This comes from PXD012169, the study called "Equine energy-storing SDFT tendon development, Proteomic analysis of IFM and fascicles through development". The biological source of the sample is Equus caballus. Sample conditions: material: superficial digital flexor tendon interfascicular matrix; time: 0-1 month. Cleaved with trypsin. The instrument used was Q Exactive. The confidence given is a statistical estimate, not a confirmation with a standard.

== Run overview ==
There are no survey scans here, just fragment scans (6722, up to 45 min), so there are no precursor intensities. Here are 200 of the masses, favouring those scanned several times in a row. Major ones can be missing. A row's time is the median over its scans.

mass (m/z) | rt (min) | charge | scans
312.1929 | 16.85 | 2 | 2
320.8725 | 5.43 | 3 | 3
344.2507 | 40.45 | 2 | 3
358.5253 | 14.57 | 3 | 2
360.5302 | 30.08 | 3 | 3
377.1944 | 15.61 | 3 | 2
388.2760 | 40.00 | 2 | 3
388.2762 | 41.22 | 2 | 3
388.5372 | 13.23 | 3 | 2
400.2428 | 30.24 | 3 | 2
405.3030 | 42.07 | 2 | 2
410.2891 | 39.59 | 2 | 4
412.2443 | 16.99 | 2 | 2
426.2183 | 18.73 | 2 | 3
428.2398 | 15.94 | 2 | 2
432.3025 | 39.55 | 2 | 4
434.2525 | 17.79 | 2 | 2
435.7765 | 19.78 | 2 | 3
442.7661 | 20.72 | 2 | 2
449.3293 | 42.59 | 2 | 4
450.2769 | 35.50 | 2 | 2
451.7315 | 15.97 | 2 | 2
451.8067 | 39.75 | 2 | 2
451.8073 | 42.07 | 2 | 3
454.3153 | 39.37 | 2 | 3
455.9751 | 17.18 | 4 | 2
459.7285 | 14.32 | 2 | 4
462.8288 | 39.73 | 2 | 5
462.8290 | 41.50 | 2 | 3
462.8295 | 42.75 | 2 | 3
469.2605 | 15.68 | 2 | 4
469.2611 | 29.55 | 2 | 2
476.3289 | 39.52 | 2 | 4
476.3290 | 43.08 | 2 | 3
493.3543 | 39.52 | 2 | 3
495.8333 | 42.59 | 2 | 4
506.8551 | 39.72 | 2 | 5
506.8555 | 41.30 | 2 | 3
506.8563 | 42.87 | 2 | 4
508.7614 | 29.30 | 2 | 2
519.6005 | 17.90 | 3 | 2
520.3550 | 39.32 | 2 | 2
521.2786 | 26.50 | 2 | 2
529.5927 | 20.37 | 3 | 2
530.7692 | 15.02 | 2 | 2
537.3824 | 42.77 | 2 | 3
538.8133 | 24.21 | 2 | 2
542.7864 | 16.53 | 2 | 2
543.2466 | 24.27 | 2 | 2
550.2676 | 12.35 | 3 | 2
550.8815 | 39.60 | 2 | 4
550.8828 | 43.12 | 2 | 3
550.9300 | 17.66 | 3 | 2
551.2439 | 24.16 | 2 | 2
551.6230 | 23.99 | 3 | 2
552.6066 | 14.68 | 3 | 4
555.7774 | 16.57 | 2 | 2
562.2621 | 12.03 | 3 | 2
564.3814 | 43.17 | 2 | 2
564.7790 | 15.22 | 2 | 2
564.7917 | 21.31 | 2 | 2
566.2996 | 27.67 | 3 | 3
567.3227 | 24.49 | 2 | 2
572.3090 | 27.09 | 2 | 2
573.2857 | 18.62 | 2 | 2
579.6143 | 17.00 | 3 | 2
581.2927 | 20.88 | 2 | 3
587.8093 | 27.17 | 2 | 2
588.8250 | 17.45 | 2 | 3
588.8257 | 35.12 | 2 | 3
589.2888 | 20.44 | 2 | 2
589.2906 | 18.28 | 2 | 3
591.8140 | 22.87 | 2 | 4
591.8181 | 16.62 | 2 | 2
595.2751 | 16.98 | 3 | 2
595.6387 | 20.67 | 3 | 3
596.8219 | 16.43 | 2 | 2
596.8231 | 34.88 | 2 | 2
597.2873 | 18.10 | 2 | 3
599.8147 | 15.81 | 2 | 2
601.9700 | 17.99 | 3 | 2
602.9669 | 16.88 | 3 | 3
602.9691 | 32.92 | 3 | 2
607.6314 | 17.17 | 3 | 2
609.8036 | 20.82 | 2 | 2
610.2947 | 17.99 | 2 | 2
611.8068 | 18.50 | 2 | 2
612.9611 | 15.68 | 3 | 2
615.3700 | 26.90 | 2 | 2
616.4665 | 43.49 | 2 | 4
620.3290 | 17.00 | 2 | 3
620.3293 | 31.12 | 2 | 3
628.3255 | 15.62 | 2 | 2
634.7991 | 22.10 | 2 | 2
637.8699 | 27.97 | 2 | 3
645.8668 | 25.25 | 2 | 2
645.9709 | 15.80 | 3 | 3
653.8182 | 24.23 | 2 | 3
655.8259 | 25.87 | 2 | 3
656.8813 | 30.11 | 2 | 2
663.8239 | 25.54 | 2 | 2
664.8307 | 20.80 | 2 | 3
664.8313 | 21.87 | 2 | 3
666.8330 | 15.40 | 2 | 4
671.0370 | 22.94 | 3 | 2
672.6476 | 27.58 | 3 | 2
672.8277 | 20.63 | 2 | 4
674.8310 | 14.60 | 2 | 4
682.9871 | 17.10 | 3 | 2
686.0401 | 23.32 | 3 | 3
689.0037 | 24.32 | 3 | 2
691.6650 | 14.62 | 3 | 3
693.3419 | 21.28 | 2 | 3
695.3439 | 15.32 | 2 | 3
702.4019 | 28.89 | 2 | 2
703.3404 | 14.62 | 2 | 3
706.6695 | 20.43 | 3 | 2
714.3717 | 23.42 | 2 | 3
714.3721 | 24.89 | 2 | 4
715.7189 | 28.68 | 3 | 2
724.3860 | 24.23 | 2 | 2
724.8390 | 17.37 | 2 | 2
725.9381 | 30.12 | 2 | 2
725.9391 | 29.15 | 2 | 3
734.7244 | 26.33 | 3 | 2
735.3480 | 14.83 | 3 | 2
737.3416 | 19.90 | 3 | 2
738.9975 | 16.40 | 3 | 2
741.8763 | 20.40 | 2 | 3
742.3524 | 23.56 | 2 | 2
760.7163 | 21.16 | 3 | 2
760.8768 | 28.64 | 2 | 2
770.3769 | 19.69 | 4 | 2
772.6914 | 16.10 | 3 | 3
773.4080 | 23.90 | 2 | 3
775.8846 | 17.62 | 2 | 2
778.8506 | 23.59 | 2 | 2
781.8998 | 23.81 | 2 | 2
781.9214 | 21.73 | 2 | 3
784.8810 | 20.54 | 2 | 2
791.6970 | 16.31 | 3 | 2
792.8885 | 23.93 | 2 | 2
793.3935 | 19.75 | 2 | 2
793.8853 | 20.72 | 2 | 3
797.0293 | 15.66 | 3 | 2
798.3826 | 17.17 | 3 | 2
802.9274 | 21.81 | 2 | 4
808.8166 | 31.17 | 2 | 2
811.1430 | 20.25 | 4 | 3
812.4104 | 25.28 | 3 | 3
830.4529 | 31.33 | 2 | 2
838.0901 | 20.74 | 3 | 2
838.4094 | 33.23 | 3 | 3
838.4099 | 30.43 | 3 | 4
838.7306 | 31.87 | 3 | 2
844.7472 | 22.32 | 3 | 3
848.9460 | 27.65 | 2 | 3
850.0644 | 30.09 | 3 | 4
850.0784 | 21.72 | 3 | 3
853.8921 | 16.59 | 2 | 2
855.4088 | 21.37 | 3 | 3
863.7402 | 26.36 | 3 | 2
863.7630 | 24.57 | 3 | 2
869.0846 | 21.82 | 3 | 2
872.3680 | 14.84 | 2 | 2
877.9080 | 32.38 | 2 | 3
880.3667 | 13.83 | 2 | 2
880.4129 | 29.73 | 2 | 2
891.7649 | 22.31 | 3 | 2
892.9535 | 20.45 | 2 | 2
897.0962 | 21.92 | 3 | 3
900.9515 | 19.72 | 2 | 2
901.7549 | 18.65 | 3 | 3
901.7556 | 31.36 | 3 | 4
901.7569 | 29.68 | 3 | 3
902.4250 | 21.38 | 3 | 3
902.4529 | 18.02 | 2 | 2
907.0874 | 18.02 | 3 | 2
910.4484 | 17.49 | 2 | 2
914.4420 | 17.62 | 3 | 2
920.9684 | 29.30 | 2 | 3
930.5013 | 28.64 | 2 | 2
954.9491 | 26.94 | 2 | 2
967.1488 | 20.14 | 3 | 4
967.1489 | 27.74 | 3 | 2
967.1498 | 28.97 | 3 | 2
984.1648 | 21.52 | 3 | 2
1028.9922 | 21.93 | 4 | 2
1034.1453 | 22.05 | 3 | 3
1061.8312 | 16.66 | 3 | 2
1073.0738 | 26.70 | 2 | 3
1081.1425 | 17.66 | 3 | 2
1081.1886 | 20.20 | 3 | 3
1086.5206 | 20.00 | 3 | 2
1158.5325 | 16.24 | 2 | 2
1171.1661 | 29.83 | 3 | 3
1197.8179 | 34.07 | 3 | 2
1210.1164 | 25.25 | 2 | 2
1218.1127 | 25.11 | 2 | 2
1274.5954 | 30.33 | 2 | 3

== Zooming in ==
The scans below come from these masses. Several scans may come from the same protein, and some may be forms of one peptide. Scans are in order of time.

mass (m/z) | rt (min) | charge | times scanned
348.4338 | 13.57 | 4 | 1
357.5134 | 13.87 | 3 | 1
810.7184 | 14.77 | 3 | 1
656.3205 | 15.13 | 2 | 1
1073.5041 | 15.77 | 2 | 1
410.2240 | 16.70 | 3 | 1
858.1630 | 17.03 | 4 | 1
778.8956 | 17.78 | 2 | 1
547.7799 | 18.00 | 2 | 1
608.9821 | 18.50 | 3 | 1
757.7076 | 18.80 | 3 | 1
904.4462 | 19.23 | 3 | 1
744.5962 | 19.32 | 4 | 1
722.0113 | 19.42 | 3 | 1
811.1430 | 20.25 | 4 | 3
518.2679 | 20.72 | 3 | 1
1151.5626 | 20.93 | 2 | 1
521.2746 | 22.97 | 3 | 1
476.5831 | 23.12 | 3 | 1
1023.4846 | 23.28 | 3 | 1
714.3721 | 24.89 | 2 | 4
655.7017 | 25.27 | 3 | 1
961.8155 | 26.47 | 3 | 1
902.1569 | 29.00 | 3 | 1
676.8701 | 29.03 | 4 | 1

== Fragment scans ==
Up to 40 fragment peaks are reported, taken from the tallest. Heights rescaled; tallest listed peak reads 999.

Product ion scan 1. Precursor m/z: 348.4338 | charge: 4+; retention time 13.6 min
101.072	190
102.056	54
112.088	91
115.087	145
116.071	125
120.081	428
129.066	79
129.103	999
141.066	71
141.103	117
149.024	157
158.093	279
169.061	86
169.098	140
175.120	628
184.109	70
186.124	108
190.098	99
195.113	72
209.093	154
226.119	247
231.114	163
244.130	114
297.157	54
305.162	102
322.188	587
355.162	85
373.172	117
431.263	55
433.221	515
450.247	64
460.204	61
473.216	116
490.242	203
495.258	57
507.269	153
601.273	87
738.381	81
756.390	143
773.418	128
Fragment ions: 175.12 (y1), 322.19 (y2), 450.25 (y3), 507.27 (y4), 244.13 (b2), 373.17 (b3), 460.20 (b4), 756.39 (b7), 158.09 (y1-NH3), 305.16 (y2-NH3), 433.22 (y3-NH3), 490.24 (y4-NH3), 226.12 (b2-H2O), 355.16 (b3-H2O), 738.38 (b7-H2O), 141.10 (internal PA-CO), 169.10 (internal PA), 297.16 (internal PAQ), 101.07 (imm Q), 102.06 (imm E), 112.09 (imm R-NH3), 120.08 (imm F)
Candidate peptides:
- DKESKPAQGQFR	99%
Protein: Collagen alpha-1(XIV) chain (COL14A1, A0A9L0RD15)

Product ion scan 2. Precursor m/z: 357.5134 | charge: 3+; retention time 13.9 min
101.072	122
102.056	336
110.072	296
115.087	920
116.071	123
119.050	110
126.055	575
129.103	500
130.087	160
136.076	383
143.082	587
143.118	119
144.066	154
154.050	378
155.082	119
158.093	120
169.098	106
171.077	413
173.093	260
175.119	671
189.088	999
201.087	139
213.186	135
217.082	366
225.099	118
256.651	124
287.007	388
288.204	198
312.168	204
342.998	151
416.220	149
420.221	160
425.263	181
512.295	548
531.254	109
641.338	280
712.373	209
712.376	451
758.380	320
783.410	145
Fragment ions: 175.12 (y1), 288.20 (y2), 425.26 (y3), 512.30 (y4), 256.65 (y4²⁺), 641.34 (y5), 712.37 (y6), 783.41 (y7), 217.08 (b2), 158.09 (y1-NH3), 312.17 (y5-H2O²⁺), 189.09 (a2), 102.06 (imm E), 110.07 (imm H)
Candidate peptides:
- SEAAAESHLR	99%
Protein: Protein disulfide-isomerase A5 (PDIA5, A0A3Q2GXP8)

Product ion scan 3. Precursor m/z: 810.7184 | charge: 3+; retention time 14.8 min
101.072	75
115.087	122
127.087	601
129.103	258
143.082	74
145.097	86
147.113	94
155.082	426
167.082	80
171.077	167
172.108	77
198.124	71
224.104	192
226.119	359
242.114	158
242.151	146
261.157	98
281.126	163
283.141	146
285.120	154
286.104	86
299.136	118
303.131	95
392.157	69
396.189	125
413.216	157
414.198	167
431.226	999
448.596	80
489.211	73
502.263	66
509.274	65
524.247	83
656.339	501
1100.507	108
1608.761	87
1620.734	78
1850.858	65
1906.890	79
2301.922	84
Fragment ions: 147.11 (y1), 261.16 (y2), 431.23 (y4), 502.26 (y5), 656.34 (y7), 1100.51 (y12), 1608.76 (y17), 1906.89 (y21), 155.08 (b2), 242.11 (b3), 299.14 (b4), 396.19 (b5), 524.25 (b6), 129.10 (y1-H2O), 413.22 (y4-H2O), 414.20 (y4-NH3), 224.10 (b3-H2O), 281.13 (b4-H2O), 127.09 (a2), 143.08 (internal GP(+15.99)-CO), 171.08 (internal GP(+15.99)), 198.12 (internal PQ-CO), 226.12 (internal PQ), 283.14 (internal GPQ), 285.12 (internal P(+15.99)GN), 509.27 (internal P(+15.99)P(+15.99)GPK), 101.07 (imm Q)
Candidate peptides:
- GPSGPQGPSGP(+15.99)P(+15.99)GPKGNSGEPGAP(+15.99)GNK	15%
- GPSGPQGPSGPP(+15.99)GP(+15.99)KGNSGEPGAP(+15.99)GNK	15%
- GPSGPQGP(+15.99)SGPP(+15.99)GPKGNSGEPGAP(+15.99)GNK	5%
- something unlisted	65%
Positional isomers that this scan does not fully resolve.
Protein: Collagen type I alpha 1 chain (COL1A1, A0A9L0RB71), if the peptide is right

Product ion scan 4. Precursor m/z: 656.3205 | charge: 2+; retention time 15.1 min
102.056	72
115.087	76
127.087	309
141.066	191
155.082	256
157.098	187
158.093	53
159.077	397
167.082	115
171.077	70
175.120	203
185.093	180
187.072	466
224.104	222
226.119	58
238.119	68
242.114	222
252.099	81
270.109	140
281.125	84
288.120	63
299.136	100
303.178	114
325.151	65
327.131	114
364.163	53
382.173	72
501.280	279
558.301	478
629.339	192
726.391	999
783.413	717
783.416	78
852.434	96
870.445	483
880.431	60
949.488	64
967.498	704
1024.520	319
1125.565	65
Fragment ions: 175.12 (y1), 303.18 (y3), 501.28 (y5), 558.30 (y6), 629.34 (y7), 726.39 (y8), 783.41 (y9), 870.45 (y10), 967.50 (y11), 1024.52 (y12), 1125.57 (y13), 187.07 (b2), 288.12 (b3), 158.09 (y1-NH3), 852.43 (y10-H2O), 949.49 (y11-H2O), 270.11 (b3-H2O), 327.13 (b4-H2O), 159.08 (a2), 127.09 (internal GP-CO), 155.08 (internal GP), 157.10 (internal PS-CO), 167.08 (internal PS-H2O), 185.09 (internal PS), 224.10 (internal GPS-H2O), 226.12 (internal GPA), 242.11 (internal GPS), 299.14 (internal GPSG), 102.06 (imm E)
Candidate peptides:
- GETGPSGPAGPTGAR	99%
Protein: Collagen type I alpha 1 chain (COL1A1, A0A9L0RB71)

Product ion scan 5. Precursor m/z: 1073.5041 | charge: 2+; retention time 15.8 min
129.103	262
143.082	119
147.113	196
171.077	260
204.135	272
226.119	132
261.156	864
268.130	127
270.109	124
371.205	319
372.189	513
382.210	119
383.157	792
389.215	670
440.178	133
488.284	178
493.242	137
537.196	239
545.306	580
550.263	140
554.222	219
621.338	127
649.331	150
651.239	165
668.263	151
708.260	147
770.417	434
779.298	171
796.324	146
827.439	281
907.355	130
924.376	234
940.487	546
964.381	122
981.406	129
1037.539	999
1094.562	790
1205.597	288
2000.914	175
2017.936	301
Fragment ions: 147.11 (y1), 204.14 (y2), 261.16 (y3), 389.22 (y4), 488.28 (y5), 545.31 (y6), 770.42 (y8), 827.44 (y9), 940.49 (y10), 1037.54 (y11), 1094.56 (y12), 2017.94 (y22), 796.32 (b9), 924.38 (b11), 129.10 (y1-H2O), 371.21 (y4-H2O), 372.19 (y4-NH3), 1205.60 (y13-NH3), 2000.91 (y22-NH3), 779.30 (b9-NH3), 907.36 (b11-NH3), 143.08 (internal P(+15.99)G-CO), 171.08 (internal P(+15.99)G), 226.12 (internal PQ), 268.13 (internal P(+15.99)GP), 270.11 (internal GPD), 382.21 (internal PQGV), 383.16 (internal P(+15.99)GPD), 440.18 (internal P(+15.99)GPDG), 493.24 (internal PP(+15.99)GPQ), 550.26 (internal PP(+15.99)GPQG), 554.22 (internal P(+15.99)GPDGN)
Candidate peptides:
- GAP(+15.99)GPDGNNGAQGPP(+15.99)GPQGVQGGK	65%
- GAPGP(+15.99)DGNNGAQGPP(+15.99)GPQGVQGGK	10%
- something unlisted	25%
Positional isomers that this scan does not fully resolve.
Protein: Collagen type I alpha 2 chain (COL1A2, F6RTI8), if the peptide is right

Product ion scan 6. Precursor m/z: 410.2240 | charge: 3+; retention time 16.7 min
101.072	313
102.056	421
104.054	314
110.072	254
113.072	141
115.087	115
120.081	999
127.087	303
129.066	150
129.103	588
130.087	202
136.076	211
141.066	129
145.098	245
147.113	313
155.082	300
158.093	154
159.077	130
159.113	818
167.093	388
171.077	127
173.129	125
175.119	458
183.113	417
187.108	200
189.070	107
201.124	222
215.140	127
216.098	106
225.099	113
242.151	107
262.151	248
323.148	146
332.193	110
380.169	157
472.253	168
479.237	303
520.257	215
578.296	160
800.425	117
Fragment ions: 147.11 (y1), 472.25 (y4), 800.43 (y7), 201.12 (b2), 129.10 (y1-H2O), 130.09 (y1-NH3), 183.11 (b2-H2O), 173.13 (a2), 101.07 (imm Q), 102.06 (imm E), 110.07 (imm H)
Candidate peptides:
- ISVESQISHTK	90%
Protein: Laminin subunit alpha-5 (LAMA5, F7BXV9)

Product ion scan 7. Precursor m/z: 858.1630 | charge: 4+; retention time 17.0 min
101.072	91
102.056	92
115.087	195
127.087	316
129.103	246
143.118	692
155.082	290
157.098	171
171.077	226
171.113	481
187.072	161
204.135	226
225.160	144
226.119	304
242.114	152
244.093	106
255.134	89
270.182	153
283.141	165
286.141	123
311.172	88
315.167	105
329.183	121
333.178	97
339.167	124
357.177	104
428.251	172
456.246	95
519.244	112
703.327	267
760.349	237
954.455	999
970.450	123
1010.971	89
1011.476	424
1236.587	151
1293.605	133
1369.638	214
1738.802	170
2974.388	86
Fragment ions: 204.14 (y2), 333.18 (y3), 519.24 (y5), 703.33 (y7), 760.35 (y8), 954.46 (y10), 1011.48 (y11), 1236.59 (y13), 1293.61 (y14), 2974.39 (y33), 171.11 (b2), 270.18 (b3), 456.25 (b5), 129.10 (y1-H2O), 315.17 (y3-H2O), 143.12 (a2), 428.25 (a5), 127.09 (internal GP-CO), 155.08 (internal GP), 157.10 (internal VG), 171.08 (internal P(+15.99)G), 187.07 (internal GE), 226.12 (internal PQ), 242.11 (internal P(+15.99)GA), 283.14 (internal GPQ), 286.14 (internal VGE), 339.17 (internal P(+15.99)GPA), 101.07 (imm Q), 102.06 (imm E)
Candidate peptides:
- GLVGEP(+15.99)GPAGSKGESGNKGEP(+15.99)GAAGPQGPPGPSGEEGK	35%
- something unlisted	65%
Protein: Collagen type I alpha 2 chain (COL1A2, F6RTI8), if the peptide is right

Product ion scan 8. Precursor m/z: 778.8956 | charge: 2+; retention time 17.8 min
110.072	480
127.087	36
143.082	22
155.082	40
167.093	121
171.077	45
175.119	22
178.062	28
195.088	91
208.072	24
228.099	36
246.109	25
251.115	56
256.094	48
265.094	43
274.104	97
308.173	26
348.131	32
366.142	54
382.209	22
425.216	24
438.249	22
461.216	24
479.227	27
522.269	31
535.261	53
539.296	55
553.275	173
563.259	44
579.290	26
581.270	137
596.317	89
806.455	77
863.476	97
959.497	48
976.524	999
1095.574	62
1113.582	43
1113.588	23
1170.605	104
Fragment ions: 175.12 (y1), 539.30 (y5), 596.32 (y6), 806.46 (y8), 863.48 (y9), 976.52 (y10), 1113.58 (y11), 1170.61 (y12), 274.10 (b3), 581.27 (b6), 425.22 (y4-NH3), 522.27 (y5-NH3), 579.29 (y6-NH3), 959.50 (y10-NH3), 256.09 (b3-H2O), 563.26 (b6-H2O), 246.11 (a3), 553.28 (a6), 127.09 (internal GP-CO), 143.08 (internal P(+15.99)G-CO), 155.08 (internal GP), 167.09 (internal GH-CO), 171.08 (internal P(+15.99)G), 195.09 (internal GH), 251.12 (internal HP(+15.99)), 308.17 (internal LGH), 110.07 (imm H)
Candidate peptides:
- DGTLGHP(+15.99)GPIGPP(+15.99)GPR	70%
- something unlisted	30%
Protein: Collagen type III alpha 1 chain (COL3A1, A0A9L0T3T3), if the peptide is right

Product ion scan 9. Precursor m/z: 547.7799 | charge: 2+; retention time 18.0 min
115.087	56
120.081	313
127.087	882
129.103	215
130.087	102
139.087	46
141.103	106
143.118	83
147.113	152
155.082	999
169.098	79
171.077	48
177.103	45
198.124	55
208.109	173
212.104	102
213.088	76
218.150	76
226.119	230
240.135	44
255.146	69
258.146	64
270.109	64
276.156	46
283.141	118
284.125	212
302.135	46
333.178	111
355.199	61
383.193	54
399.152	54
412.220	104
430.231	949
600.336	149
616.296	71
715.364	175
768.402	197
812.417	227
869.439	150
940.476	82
Fragment ions: 147.11 (y1), 276.16 (y2), 333.18 (y3), 430.23 (y4), 600.34 (y6), 715.36 (y7), 812.42 (y8), 869.44 (y9), 940.48 (y10), 155.08 (b2), 226.12 (b3), 283.14 (b4), 129.10 (y1-H2O), 130.09 (y1-NH3), 258.15 (y2-H2O), 412.22 (y4-H2O), 208.11 (b3-H2O), 127.09 (a2), 198.12 (a3), 255.15 (a4), 141.10 (internal PA-CO), 169.10 (internal PA), 213.09 (internal PN(+0.98)), 270.11 (internal GPN(+0.98)), 284.13 (internal PGE), 383.19 (internal PN(+0.98)GL)
Candidate peptides:
- GPAGPN(+0.98)GLPGEK	99%
Protein: Collagen type III alpha 1 chain (COL3A1, A0A9L0T3T3)

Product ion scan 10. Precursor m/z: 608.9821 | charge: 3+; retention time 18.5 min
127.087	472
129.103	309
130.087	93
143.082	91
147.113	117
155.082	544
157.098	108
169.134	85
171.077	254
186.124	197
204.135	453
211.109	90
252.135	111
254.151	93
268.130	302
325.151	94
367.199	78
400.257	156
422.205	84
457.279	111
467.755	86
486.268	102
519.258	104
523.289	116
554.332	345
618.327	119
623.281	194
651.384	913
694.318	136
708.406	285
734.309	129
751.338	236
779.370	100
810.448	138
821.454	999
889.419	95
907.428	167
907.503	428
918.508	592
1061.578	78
Fragment ions: 147.11 (y1), 204.14 (y2), 400.26 (y4), 457.28 (y5), 554.33 (y6), 651.38 (y7), 708.41 (y8), 821.45 (y9), 918.51 (y10), 157.10 (b2), 254.15 (b3), 367.20 (b4), 779.37 (b9), 907.43 (b11), 130.09 (y1-NH3), 186.12 (y2-H2O), 889.42 (b11-H2O), 129.10 (a2), 127.09 (internal GP-CO), 143.08 (internal P(+15.99)G-CO), 155.08 (internal GP), 171.08 (internal P(+15.99)G), 211.11 (internal PP(+15.99)), 252.14 (internal GPP), 268.13 (internal GPP(+15.99)), 325.15 (internal GPP(+15.99)G), 422.21 (internal P(+15.99)GPPG), 519.26 (internal PP(+15.99)GPPG)
Candidate peptides:
- VGPP(+15.99)GPSGNAGPP(+15.99)GPPGPVGK	70%
- something unlisted	30%
Protein: Collagen type I alpha 1 chain (COL1A1, A0A9L0RB71), if the peptide is right

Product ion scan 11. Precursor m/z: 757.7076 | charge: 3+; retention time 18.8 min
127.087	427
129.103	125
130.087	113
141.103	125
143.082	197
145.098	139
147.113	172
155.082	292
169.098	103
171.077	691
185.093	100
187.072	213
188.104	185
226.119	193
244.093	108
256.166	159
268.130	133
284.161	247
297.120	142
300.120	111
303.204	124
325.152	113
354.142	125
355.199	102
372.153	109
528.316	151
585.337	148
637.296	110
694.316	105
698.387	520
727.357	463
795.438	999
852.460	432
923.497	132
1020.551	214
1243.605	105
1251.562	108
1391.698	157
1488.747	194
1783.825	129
Fragment ions: 147.11 (y1), 303.20 (y3), 528.32 (y5), 585.34 (y6), 698.39 (y7), 795.44 (y8), 852.46 (y9), 923.50 (y10), 1020.55 (y11), 1391.70 (y16), 1488.75 (y17), 187.07 (b2), 244.09 (b3), 372.15 (b5), 1251.56 (b16), 129.10 (y1-H2O), 130.09 (y1-NH3), 354.14 (b5-H2O), 637.30 (b8-H2O), 127.09 (internal GP-CO), 141.10 (internal PA-CO), 143.08 (internal P(+15.99)G-CO), 155.08 (internal GP), 169.10 (internal PA), 171.08 (internal P(+15.99)G), 185.09 (internal AP(+15.99)), 226.12 (internal PQ), 268.13 (internal GPP(+15.99)), 284.16 (internal P(+15.99)GI), 325.15 (internal GPP(+15.99)G), 355.20 (internal AP(+15.99)GI)
Candidate peptides:
- GEGGAP(+15.99)GIAGPP(+15.99)GGSGPAGPP(+15.99)GPQGVK	75%
- something unlisted	25%
Protein: Collagen type III alpha 1 chain (COL3A1, A0A9L0T3T3), if the peptide is right

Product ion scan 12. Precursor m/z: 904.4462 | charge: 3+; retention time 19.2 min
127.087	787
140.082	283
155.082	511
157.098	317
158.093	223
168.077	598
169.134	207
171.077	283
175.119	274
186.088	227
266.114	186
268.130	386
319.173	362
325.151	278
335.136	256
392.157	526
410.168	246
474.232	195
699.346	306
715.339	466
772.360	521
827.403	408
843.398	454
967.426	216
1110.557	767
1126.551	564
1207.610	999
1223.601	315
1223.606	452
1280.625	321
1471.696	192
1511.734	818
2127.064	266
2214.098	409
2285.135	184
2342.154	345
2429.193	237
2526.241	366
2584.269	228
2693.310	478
Fragment ions: 175.12 (y1), 319.17 (y3), 715.34 (y7), 772.36 (y8), 843.40 (y9), 1126.55 (y12), 1223.60 (y13), 1280.63 (y14), 2127.06 (y23), 2214.10 (y24), 2285.14 (y25), 2342.15 (y26), 2429.19 (y27), 2526.24 (y28), 186.09 (b2), 168.08 (b2-H2O), 266.11 (b3-NH3), 410.17 (b5-NH3), 967.43 (b11-NH3), 1471.70 (b17-NH3), 158.09 (a2), 127.09 (internal GP-CO), 155.08 (internal GP), 157.10 (internal VG), 171.08 (internal P(+15.99)G), 268.13 (internal GPP(+15.99)), 325.15 (internal GPP(+15.99)G)
Candidate peptides:
- QGPSGASGERGPPGPVGPP(+15.99)GLAGPP(+15.99)GESGR	30%
- something unlisted	70%
Protein: Collagen type I alpha 1 chain (COL1A1, A0A9L0RB71), if the peptide is right

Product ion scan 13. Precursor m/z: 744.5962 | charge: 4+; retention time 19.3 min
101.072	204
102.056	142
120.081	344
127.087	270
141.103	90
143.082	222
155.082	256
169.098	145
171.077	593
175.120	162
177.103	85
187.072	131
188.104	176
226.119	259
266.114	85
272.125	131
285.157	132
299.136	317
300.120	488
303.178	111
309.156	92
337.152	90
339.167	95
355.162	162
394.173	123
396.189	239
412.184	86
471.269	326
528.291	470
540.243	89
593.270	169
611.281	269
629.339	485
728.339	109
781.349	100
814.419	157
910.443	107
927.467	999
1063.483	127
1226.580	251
Fragment ions: 175.12 (y1), 303.18 (y3), 471.27 (y5), 528.29 (y6), 629.34 (y7), 814.42 (y9), 927.47 (y10), 1226.58 (y13), 155.08 (b2), 396.19 (b5), 540.24 (b7), 611.28 (b8), 781.35 (b10), 1063.48 (b13), 910.44 (y10-NH3), 593.27 (b8-H2O), 127.09 (a2), 141.10 (internal PA-CO), 143.08 (internal P(+15.99)G-CO), 169.10 (internal PA), 171.08 (internal P(+15.99)G), 187.07 (internal GE), 226.12 (internal PQ), 299.14 (internal P(+15.99)GQ), 300.12 (internal GEP(+15.99)), 339.17 (internal PP(+15.99)GA), 355.16 (internal PAGE), 101.07 (imm Q), 102.06 (imm E), 120.08 (imm F)
Candidate peptides:
- GPP(+15.99)GASGAP(+15.99)GPQGFQGPAGEP(+15.99)GEP(+15.99)GQTGPAGAR	35%
- something unlisted	65%
Protein: Collagen type I alpha 2 chain (COL1A2, F6RTI8), if the peptide is right

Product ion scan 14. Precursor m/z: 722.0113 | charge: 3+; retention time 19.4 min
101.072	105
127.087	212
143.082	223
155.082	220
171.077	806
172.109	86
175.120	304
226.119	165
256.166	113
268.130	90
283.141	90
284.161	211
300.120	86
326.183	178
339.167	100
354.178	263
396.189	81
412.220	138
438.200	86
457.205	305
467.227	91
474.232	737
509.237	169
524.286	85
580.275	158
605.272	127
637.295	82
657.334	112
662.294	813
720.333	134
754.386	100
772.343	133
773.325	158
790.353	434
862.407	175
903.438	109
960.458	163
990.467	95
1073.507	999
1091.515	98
Fragment ions: 175.12 (y1), 474.23 (y4), 605.27 (y5), 662.29 (y6), 790.35 (y7), 903.44 (y8), 960.46 (y9), 1073.51 (y10), 155.08 (b2), 226.12 (b3), 283.14 (b4), 354.18 (b5), 467.23 (b6), 862.41 (b11), 990.47 (b13), 1091.52 (b14), 457.21 (y4-NH3), 773.33 (y7-NH3), 127.09 (a2), 326.18 (a5), 143.08 (internal AA), 171.08 (internal P(+15.99)G), 268.13 (internal P(+15.99)GP), 284.16 (internal P(+15.99)GL), 300.12 (internal P(+15.99)GE), 339.17 (internal AP(+15.99)GP), 412.22 (internal P(+15.99)GLQ), 438.20 (internal P(+15.99)GPP(+15.99)G), 509.24 (internal P(+15.99)GPP(+15.99)GA), 101.07 (imm Q)
Candidate peptides:
- GPAGAP(+15.99)GPP(+15.99)GAAGTP(+15.99)GLQGMP(+15.99)GER	50%
- GPAGAP(+15.99)GP(+15.99)PGAAGTP(+15.99)GLQGMP(+15.99)GER	15%
- something unlisted	35%
Positional isomers that this scan does not fully resolve.
Protein: Collagen type III alpha 1 chain (COL3A1, A0A9L0T3T3), if the peptide is right

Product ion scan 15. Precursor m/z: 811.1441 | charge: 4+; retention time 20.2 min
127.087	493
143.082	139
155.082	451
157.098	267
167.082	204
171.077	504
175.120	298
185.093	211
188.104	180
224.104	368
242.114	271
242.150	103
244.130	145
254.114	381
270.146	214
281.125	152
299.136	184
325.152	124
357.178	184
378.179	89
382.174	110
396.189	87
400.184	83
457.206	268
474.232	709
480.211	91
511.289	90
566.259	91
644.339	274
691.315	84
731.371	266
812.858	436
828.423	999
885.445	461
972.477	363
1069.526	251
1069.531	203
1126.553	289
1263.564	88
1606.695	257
Fragment ions: 175.12 (y1), 474.23 (y4), 644.34 (y6), 731.37 (y7), 828.42 (y8), 885.45 (y9), 972.48 (y10), 1069.53 (y11), 1126.55 (y12), 155.08 (b2), 242.11 (b3), 299.14 (b4), 396.19 (b5), 566.26 (b7), 1263.56 (b14), 457.21 (y4-NH3), 224.10 (b3-H2O), 281.13 (b4-H2O), 378.18 (b5-H2O), 127.09 (a2), 143.08 (internal P(+15.99)G-CO), 157.10 (internal GV), 167.08 (internal PS-H2O), 171.08 (internal P(+15.99)G), 185.09 (internal PS), 242.15 (internal LGA), 270.15 (internal P(+15.99)GV), 325.15 (internal GPP(+15.99)G), 400.18 (internal P(+15.99)GTAG), 480.21 (internal PP(+15.99)GPD), 511.29 (internal P(+15.99)GVLGA)
Candidate peptides:
- GPSGPP(+15.99)GPDGNKGEP(+15.99)GVLGAP(+15.99)GTAGPSGPSGLP(+15.99)GER	35%
- something unlisted	65%
Protein: Collagen type I alpha 2 chain (COL1A2, F6RTI8), if the peptide is right

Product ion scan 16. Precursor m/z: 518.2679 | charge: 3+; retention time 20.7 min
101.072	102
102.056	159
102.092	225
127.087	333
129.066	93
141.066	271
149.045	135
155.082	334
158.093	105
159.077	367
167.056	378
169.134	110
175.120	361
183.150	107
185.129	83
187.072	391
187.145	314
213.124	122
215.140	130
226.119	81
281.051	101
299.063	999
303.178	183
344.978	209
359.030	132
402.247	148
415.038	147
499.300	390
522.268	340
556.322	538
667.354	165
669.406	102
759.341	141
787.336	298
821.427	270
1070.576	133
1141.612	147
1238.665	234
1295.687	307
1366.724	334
Fragment ions: 175.12 (y1), 303.18 (y3), 1141.61 (y12), 1366.72 (y15), 187.07 (b2), 158.09 (y1-NH3), 102.06 (a1), 159.08 (a2), 226.12 (internal GPA)
Candidate peptides:
- EGGPASGWAGLLPGGAR	80%
- something unlisted	20%
Protein: Oligosaccharyltransferase complex subunit (OSTC, A0A9L0RX84), if the peptide is right

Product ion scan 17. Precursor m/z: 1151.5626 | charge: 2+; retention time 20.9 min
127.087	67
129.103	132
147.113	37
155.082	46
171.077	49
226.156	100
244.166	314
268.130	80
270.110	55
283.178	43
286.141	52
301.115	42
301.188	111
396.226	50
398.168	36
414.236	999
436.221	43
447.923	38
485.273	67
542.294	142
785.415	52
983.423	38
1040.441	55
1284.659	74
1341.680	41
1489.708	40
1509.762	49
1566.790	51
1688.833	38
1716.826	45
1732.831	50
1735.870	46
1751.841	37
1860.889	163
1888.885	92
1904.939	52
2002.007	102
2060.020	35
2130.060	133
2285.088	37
Fragment ions: 147.11 (y1), 244.17 (y2), 301.19 (y3), 414.24 (y4), 1888.89 (b21), 129.10 (y1-H2O), 226.16 (y2-H2O), 283.18 (y3-H2O), 396.23 (y4-H2O), 1860.89 (a21), 127.09 (internal GP-CO), 155.08 (internal GP), 171.08 (internal P(+15.99)G), 268.13 (internal P(+15.99)GP), 286.14 (internal VGE), 301.12 (internal GEN)
Candidate peptides:
- AGMP(+15.99)GPPGPVGPKGENGSVGEP(+15.99)GPK	30%
- AGMPGPP(+15.99)GPVGPKGENGSVGEP(+15.99)GPK	5%
- something unlisted	65%
Positional isomers that this scan does not fully resolve.
Protein: Surfactant protein D (SFTPD, A0A9L0SW71), if the peptide is right

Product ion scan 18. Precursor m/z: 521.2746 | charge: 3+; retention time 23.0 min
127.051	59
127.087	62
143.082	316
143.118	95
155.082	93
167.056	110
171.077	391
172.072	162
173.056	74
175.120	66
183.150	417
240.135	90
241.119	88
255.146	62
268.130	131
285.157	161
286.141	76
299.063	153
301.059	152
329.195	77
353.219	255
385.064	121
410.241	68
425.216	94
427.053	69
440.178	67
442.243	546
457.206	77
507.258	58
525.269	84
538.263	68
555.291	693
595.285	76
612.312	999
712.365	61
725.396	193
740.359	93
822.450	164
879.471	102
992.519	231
Fragment ions: no ion series assigned
Candidate peptides: no peptide assigned

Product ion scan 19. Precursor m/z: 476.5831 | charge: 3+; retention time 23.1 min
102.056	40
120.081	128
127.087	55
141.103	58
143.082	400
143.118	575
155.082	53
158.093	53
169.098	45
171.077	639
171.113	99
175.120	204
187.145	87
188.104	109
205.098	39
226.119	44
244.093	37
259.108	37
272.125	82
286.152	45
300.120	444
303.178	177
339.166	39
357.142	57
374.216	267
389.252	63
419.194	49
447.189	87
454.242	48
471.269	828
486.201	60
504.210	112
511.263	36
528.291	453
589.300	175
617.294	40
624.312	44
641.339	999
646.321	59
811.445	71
Fragment ions: no ion series assigned
Candidate peptides: not identified

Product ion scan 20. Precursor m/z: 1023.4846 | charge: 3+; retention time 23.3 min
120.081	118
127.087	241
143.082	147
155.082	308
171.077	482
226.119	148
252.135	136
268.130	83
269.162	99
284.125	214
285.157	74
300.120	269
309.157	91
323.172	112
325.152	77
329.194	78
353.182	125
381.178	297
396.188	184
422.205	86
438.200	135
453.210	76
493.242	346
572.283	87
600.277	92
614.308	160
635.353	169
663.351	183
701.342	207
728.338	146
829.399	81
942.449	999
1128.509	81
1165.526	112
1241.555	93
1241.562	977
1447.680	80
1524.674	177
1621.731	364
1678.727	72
Fragment ions: 329.19 (y3), 614.31 (y6), 701.34 (y7), 829.40 (y9), 942.45 (y10), 1128.51 (y12), 1524.67 (y16), 1621.73 (y17), 663.35 (b8), 323.17 (b4-H2O), 635.35 (a8), 226.12 (internal PGA), 252.14 (internal GPP), 268.13 (internal P(+15.99)GP), 284.13 (internal GEP), 300.12 (internal P(+15.99)GE), 309.16 (internal GPPG), 325.15 (internal GPP(+15.99)G), 396.19 (internal P(+15.99)GPQ), 422.21 (internal P(+15.99)GPPG), 453.21 (internal P(+15.99)GPQG), 493.24 (internal P(+15.99)GPPGA), 600.28 (internal P(+15.99)GPQGF), 120.08 (imm F)
Candidate peptides:
- GLP(+15.99)GPPGAP(+15.99)GPQGFQGPP(+15.99)GEPGEP(+15.99)GASGPMGPR	20%
- GLP(+15.99)GPPGAPGP(+15.99)QGFQGPPGEP(+15.99)GEP(+15.99)GASGPMGPR	15%
- something unlisted	65%
Positional isomers that this scan does not fully resolve.
Protein: Collagen type I alpha 1 chain (COL1A1, A0A9L0RB71), if the peptide is right

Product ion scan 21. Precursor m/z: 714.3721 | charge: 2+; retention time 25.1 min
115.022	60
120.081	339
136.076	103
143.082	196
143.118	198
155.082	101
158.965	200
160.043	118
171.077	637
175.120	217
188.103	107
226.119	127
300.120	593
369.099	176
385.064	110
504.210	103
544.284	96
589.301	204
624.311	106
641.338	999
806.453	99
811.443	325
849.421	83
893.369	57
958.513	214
Fragment ions: 175.12 (y1), 641.34 (y7), 811.44 (y9), 958.51 (y10), 544.28 (y11²⁺), 624.31 (y7-NH3), 143.12 (a2), 143.08 (internal P(+15.99)G-CO), 155.08 (internal GP), 171.08 (internal P(+15.99)G), 226.12 (internal GPA), 300.12 (internal P(+15.99)GE), 504.21 (internal P(+15.99)GEFG), 120.08 (imm F)
Candidate peptides:
- GLP(+15.99)GEFGLP(+15.99)GPAGAR	25%
- GLP(+15.99)GEFGLPGP(+15.99)AGAR	10%
- something unlisted	65%
Positional isomers that this scan does not fully resolve.
Protein: Collagen type I alpha 2 chain (COL1A2, F6RTI8), if the peptide is right

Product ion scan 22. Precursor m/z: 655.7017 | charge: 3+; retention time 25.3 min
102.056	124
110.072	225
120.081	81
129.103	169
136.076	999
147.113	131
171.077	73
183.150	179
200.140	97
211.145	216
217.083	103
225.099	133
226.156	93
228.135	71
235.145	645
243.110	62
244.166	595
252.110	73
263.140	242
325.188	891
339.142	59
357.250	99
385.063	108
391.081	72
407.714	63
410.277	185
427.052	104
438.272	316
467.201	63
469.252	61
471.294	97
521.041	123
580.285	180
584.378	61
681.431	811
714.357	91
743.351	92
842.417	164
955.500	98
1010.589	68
Fragment ions: 147.11 (y1), 244.17 (y2), 357.25 (y3), 471.29 (y4), 584.38 (y5), 681.43 (y6), 1010.59 (y9), 263.14 (b2), 714.36 (b6), 842.42 (b7), 955.50 (b8), 129.10 (y1-H2O), 226.16 (y2-H2O), 469.25 (b8-H2O²⁺), 235.15 (a2), 183.15 (internal IP-CO), 200.14 (internal LN-CO), 211.15 (internal IP), 217.08 (internal SE), 225.10 (internal SH), 228.14 (internal LN), 243.11 (internal NQ), 252.11 (internal HN), 325.19 (internal PLN), 339.14 (internal SHN), 438.27 (internal IPLN), 467.20 (internal SHNQ), 102.06 (imm E), 110.07 (imm H), 136.08 (imm Y)
Candidate peptides:
- VYLSHNQLSEIPLNLPK	99%
Protein: Asporin (ASPN, A0A9L0SRJ6)

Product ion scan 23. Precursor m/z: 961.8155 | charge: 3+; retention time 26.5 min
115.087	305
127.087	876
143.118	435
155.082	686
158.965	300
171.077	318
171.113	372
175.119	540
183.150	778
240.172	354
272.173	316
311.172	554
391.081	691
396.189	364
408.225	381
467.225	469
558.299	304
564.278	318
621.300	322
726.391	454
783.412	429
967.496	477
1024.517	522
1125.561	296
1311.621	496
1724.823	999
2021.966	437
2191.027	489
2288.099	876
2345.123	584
Fragment ions: 175.12 (y1), 558.30 (y6), 726.39 (y8), 783.41 (y9), 967.50 (y11), 1024.52 (y12), 1125.56 (y13), 1311.62 (y15), 1724.82 (y19), 2191.03 (y25), 2288.10 (y26), 2345.12 (y27), 171.11 (b2), 311.17 (b4-H2O), 408.23 (b5-H2O), 143.12 (a2), 127.09 (internal GP-CO), 155.08 (internal GP), 171.08 (internal P(+15.99)G), 396.19 (internal P(+15.99)GPAG), 467.23 (internal P(+15.99)GPAGA)
Candidate peptides:
- GLTGPIGPP(+15.99)GPAGAP(+15.99)GDKGETGPSGPAGPTGAR	35%
- something unlisted	65%
Protein: Collagen type I alpha 1 chain (COL1A1, A0A9L0RB71), if the peptide is right

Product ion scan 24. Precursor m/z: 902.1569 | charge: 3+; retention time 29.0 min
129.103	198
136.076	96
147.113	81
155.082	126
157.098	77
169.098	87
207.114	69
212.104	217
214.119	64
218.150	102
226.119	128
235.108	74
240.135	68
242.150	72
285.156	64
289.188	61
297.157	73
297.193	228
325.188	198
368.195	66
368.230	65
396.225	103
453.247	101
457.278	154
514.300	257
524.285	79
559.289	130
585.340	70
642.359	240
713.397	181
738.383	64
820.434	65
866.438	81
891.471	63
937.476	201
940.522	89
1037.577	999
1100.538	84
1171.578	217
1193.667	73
Fragment ions: 147.11 (y1), 218.15 (y2), 289.19 (y3), 457.28 (y5), 514.30 (y6), 585.34 (y7), 642.36 (y8), 713.40 (y9), 940.52 (y12), 1037.58 (y13), 1193.67 (y15), 235.11 (b2), 559.29 (b6), 1100.54 (b13), 1171.58 (b14), 129.10 (y1-H2O), 207.11 (a2), 155.08 (internal PG), 157.10 (internal GV), 169.10 (internal AP), 212.10 (internal PGG), 214.12 (internal GVG), 226.12 (internal PAG), 240.14 (internal APA), 242.15 (internal GAL), 285.16 (internal AGVG), 297.16 (internal APAG), 325.19 (internal PAGV), 396.23 (internal PGGLA), 453.25 (internal PAGVGA), 136.08 (imm Y)
Candidate peptides:
- YAPAGVGALGDAGALAGVGVPGGLAGAGPAAAK	90%
Protein: Elastin (ELN, A0A3Q2H5P7)

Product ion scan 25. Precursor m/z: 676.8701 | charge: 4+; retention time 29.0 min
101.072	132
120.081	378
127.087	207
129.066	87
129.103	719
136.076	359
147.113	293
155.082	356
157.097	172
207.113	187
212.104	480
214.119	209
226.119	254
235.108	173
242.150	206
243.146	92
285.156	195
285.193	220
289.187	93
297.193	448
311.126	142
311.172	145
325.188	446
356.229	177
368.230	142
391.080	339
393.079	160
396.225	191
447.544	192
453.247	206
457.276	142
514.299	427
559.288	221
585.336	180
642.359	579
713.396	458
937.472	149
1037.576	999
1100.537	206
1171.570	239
Same neutral mass as scan 24, at another charge and at about the same time. Shared peaks include that scan's y1, y3, y5, y6, y7, y8, y9 and y13.
Fragment ions: 147.11 (y1), 289.19 (y3), 457.28 (y5), 514.30 (y6), 585.34 (y7), 642.36 (y8), 713.40 (y9), 1037.58 (y13), 235.11 (b2), 559.29 (b6), 1100.54 (b13), 1171.57 (b14), 129.10 (y1-H2O), 207.11 (a2), 101.07 (internal AG-CO), 127.09 (internal PG-CO), 129.07 (internal AG), 155.08 (internal PG), 157.10 (internal GV), 212.10 (internal PGG), 214.12 (internal GVG), 226.12 (internal PAG), 242.15 (internal GAL), 285.16 (internal AGVG), 311.17 (internal GVPG), 325.19 (internal PAGV), 396.23 (internal PGGLA), 453.25 (internal PAGVGA), 136.08 (imm Y)
Candidate peptides:
- YAPAGVGALGDAGALAGVGVPGGLAGAGPAAAK	90%
Protein: Elastin (ELN, A0A3Q2H5P7)

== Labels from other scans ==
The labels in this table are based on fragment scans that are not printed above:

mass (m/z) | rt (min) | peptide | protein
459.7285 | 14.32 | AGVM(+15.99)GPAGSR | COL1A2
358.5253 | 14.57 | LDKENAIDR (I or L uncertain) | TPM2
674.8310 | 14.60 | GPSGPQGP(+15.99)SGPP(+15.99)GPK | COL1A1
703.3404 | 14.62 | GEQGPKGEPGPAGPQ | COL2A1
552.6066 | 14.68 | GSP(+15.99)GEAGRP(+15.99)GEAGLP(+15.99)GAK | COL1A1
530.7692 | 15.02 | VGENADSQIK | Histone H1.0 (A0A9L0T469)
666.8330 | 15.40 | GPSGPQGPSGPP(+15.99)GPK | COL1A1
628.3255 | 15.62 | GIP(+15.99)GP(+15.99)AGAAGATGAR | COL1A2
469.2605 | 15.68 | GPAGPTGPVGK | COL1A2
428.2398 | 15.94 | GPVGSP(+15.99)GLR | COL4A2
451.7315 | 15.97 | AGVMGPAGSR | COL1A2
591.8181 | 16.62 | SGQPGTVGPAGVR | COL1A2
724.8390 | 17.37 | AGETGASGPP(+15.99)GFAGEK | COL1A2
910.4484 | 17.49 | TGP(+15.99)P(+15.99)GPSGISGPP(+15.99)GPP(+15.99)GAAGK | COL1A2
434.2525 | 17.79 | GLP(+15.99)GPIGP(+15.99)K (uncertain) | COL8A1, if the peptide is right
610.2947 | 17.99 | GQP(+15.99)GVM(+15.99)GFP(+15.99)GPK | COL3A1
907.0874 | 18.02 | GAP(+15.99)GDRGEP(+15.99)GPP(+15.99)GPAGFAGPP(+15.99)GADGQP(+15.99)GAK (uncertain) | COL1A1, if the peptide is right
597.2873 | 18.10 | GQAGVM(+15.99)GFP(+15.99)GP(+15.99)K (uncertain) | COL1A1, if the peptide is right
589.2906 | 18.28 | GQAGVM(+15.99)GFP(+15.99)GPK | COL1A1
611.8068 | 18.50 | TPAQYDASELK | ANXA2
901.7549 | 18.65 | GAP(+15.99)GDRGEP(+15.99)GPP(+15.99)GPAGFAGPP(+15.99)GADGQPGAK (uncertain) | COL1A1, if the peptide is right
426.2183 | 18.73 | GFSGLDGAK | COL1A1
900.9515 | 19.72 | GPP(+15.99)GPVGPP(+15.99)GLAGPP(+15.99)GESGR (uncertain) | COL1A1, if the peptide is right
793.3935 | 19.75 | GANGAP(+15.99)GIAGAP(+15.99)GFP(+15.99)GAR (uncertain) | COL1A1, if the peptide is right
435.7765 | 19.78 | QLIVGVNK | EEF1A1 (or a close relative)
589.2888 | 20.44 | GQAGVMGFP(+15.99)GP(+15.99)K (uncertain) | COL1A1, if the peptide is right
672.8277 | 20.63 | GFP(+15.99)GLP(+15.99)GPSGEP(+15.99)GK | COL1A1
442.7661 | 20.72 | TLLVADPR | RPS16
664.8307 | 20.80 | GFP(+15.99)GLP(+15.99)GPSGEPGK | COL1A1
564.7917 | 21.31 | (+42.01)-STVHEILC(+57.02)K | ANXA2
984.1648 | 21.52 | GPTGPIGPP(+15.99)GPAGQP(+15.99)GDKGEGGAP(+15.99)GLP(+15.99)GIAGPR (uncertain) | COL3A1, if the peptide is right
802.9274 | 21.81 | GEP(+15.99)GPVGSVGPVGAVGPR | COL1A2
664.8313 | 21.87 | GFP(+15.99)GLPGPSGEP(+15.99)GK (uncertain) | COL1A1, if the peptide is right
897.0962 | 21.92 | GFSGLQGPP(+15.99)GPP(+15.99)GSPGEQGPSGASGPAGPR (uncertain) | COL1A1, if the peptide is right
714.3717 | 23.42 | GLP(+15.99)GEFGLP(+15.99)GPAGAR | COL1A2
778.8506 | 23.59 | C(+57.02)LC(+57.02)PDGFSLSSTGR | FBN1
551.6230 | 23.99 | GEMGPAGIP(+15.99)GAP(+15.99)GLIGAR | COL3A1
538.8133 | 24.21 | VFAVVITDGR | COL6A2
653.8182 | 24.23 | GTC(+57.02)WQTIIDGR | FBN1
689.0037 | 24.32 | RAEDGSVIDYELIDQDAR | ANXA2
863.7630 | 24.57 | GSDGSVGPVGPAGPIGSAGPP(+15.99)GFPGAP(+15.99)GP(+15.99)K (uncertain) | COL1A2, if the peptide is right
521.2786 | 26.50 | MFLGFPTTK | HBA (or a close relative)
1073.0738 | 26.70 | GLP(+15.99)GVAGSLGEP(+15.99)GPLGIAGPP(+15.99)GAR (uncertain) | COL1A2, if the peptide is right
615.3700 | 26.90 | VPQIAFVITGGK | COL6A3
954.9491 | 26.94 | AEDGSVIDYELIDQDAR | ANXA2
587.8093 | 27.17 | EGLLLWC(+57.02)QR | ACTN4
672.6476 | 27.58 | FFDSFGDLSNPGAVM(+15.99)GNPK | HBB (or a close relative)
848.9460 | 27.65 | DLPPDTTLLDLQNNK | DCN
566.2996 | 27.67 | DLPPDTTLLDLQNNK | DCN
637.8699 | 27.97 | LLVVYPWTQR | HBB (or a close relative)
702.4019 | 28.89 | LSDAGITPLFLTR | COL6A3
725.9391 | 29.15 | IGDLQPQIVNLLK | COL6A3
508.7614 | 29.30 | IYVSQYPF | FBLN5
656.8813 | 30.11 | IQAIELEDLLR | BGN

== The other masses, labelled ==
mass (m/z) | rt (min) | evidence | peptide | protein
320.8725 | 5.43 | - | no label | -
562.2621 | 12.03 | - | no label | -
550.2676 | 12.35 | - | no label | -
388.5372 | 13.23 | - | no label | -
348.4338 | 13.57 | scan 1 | DKESKPAQGQFR | COL14A1
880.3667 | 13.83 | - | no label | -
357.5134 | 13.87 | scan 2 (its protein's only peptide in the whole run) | SEAAAESHLR | PDIA5 (rests on one peptide)
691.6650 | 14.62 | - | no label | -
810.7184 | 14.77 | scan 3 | GPSGPQGPSGP(+15.99)P(+15.99)GPKGNSGEPGAP(+15.99)GNK (only a guess) | COL1A1, if the peptide is right
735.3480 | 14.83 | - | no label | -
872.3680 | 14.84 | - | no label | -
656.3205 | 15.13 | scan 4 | GETGPSGPAGPTGAR | COL1A1
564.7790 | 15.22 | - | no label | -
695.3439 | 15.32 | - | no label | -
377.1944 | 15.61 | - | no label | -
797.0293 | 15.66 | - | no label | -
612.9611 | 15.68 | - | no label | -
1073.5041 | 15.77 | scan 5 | GAP(+15.99)GPDGNNGAQGPP(+15.99)GPQGVQGGK (uncertain) | COL1A2, if the peptide is right
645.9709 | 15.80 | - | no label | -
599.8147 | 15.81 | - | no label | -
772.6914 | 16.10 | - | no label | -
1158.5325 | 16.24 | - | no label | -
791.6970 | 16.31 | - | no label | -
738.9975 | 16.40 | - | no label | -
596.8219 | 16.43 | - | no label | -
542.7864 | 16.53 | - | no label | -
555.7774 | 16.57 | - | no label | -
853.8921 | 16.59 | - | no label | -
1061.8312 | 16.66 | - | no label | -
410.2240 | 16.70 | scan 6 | ISVESQISHTK | LAMA5
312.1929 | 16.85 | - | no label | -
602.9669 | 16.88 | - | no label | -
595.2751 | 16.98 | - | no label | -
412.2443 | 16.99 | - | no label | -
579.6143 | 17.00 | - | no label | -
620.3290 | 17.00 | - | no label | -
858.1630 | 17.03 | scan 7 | GLVGEP(+15.99)GPAGSKGESGNKGEP(+15.99)GAAGPQGPPGPSGEEGK (only a guess) | COL1A2, if the peptide is right
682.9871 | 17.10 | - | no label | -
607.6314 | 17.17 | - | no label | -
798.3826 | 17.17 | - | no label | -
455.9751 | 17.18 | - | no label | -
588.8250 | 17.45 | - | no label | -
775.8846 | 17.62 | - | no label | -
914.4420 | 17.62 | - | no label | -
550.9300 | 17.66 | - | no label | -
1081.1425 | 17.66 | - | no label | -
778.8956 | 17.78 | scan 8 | DGTLGHP(+15.99)GPIGPP(+15.99)GPR (uncertain) | COL3A1, if the peptide is right
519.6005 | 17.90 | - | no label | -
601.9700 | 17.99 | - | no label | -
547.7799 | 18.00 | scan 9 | GPAGPN(+0.98)GLPGEK | COL3A1
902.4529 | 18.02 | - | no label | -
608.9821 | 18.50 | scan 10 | VGPP(+15.99)GPSGNAGPP(+15.99)GPPGPVGK (uncertain) | COL1A1, if the peptide is right
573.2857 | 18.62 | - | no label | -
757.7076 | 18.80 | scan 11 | GEGGAP(+15.99)GIAGPP(+15.99)GGSGPAGPP(+15.99)GPQGVK (uncertain) | COL3A1, if the peptide is right
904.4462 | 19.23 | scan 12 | QGPSGASGERGPPGPVGPP(+15.99)GLAGPP(+15.99)GESGR (only a guess) | COL1A1, if the peptide is right
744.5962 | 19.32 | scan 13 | GPP(+15.99)GASGAP(+15.99)GPQGFQGPAGEP(+15.99)GEP(+15.99)GQTGPAGAR (only a guess) | COL1A2, if the peptide is right
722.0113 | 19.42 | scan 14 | GPAGAP(+15.99)GPP(+15.99)GAAGTP(+15.99)GLQGMP(+15.99)GER (uncertain) | COL3A1, if the peptide is right
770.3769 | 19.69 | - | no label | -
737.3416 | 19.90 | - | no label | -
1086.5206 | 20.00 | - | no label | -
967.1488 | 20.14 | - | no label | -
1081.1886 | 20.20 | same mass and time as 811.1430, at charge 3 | GPSGPP(+15.99)GPDGNKGEP(+15.99)GVLGAP(+15.99)GTAGPSGPSGLP(+15.99)GER (only a guess) | COL1A2, if the peptide is right
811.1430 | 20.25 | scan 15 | GPSGPP(+15.99)GPDGNKGEP(+15.99)GVLGAP(+15.99)GTAGPSGPSGLP(+15.99)GER (only a guess) | COL1A2, if the peptide is right
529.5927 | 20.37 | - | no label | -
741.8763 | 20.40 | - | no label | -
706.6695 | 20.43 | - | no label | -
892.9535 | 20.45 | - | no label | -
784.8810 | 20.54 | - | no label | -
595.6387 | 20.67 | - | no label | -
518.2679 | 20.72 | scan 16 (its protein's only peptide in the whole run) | EGGPASGWAGLLPGGAR (uncertain) | OSTC, if the peptide is right (rests on one peptide)
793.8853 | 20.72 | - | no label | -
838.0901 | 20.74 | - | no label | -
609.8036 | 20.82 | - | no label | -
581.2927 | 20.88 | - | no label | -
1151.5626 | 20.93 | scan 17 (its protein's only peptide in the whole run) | AGMP(+15.99)GPPGPVGPKGENGSVGEP(+15.99)GPK (only a guess) | SFTPD, if the peptide is right (rests on one peptide)
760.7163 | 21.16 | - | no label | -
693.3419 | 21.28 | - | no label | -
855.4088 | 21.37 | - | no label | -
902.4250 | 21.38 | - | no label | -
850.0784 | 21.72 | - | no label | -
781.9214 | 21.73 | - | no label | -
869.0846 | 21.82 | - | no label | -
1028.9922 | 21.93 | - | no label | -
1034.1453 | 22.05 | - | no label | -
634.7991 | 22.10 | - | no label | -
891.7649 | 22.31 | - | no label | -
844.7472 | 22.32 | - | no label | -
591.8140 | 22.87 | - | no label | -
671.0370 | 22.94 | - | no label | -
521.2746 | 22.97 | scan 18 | no label | -
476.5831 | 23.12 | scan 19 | no label | -
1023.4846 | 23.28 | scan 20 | GLP(+15.99)GPPGAP(+15.99)GPQGFQGPP(+15.99)GEPGEP(+15.99)GASGPMGPR (only a guess) | COL1A1, if the peptide is right
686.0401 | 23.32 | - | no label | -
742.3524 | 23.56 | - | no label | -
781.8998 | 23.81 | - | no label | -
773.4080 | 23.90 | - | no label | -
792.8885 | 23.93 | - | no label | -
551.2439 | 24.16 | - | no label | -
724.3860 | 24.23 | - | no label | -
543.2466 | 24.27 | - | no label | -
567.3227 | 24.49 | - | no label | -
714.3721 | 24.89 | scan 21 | GLP(+15.99)GEFGLP(+15.99)GPAGAR (only a guess) | COL1A2, if the peptide is right
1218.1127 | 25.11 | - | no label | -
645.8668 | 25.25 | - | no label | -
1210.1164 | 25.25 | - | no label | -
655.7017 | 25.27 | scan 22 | VYLSHNQLSEIPLNLPK | ASPN
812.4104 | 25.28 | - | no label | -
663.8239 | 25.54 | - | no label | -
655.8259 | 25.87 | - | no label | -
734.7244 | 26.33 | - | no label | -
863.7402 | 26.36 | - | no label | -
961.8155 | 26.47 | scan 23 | GLTGPIGPP(+15.99)GPAGAP(+15.99)GDKGETGPSGPAGPTGAR (only a guess) | COL1A1, if the peptide is right
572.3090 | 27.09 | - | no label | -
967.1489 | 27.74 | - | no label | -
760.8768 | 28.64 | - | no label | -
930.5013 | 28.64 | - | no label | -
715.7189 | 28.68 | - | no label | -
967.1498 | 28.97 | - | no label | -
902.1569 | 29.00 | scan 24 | YAPAGVGALGDAGALAGVGVPGGLAGAGPAAAK | ELN
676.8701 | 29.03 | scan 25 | YAPAGVGALGDAGALAGVGVPGGLAGAGPAAAK | ELN
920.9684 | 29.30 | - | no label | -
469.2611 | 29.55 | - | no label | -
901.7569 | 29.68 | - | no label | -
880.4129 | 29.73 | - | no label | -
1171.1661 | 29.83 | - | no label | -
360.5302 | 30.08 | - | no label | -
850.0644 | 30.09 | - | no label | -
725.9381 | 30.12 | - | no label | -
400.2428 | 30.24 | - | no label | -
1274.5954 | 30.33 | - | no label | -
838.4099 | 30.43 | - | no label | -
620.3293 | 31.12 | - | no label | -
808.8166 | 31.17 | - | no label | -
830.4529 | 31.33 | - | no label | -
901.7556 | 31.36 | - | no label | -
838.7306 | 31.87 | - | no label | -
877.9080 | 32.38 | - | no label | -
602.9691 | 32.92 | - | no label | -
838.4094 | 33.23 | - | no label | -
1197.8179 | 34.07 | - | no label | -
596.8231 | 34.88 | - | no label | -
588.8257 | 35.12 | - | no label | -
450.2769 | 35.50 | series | probably a PEG-type polymer or detergent, in a series 44.026 Da apart in neutral mass | -
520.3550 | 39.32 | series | probably a PEG-type polymer or detergent, in a series 44.026 Da apart in neutral mass | -
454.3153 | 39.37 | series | probably a PEG-type polymer or detergent, in a series 44.026 Da apart in neutral mass | -
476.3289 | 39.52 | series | probably a PEG-type polymer or detergent, in a series 44.026 Da apart in neutral mass | -
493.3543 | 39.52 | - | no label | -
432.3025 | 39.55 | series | probably a PEG-type polymer or detergent, in a series 44.026 Da apart in neutral mass | -
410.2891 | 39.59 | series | probably a PEG-type polymer or detergent, in a series 44.026 Da apart in neutral mass | -
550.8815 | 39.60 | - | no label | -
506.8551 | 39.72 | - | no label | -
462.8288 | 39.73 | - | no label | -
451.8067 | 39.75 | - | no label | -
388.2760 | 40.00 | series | probably a PEG-type polymer or detergent, in a series 44.026 Da apart in neutral mass | -
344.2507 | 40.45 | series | probably a PEG-type polymer or detergent, in a series 44.026 Da apart in neutral mass | -
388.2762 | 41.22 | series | probably a PEG-type polymer or detergent, in a series 44.026 Da apart in neutral mass | -
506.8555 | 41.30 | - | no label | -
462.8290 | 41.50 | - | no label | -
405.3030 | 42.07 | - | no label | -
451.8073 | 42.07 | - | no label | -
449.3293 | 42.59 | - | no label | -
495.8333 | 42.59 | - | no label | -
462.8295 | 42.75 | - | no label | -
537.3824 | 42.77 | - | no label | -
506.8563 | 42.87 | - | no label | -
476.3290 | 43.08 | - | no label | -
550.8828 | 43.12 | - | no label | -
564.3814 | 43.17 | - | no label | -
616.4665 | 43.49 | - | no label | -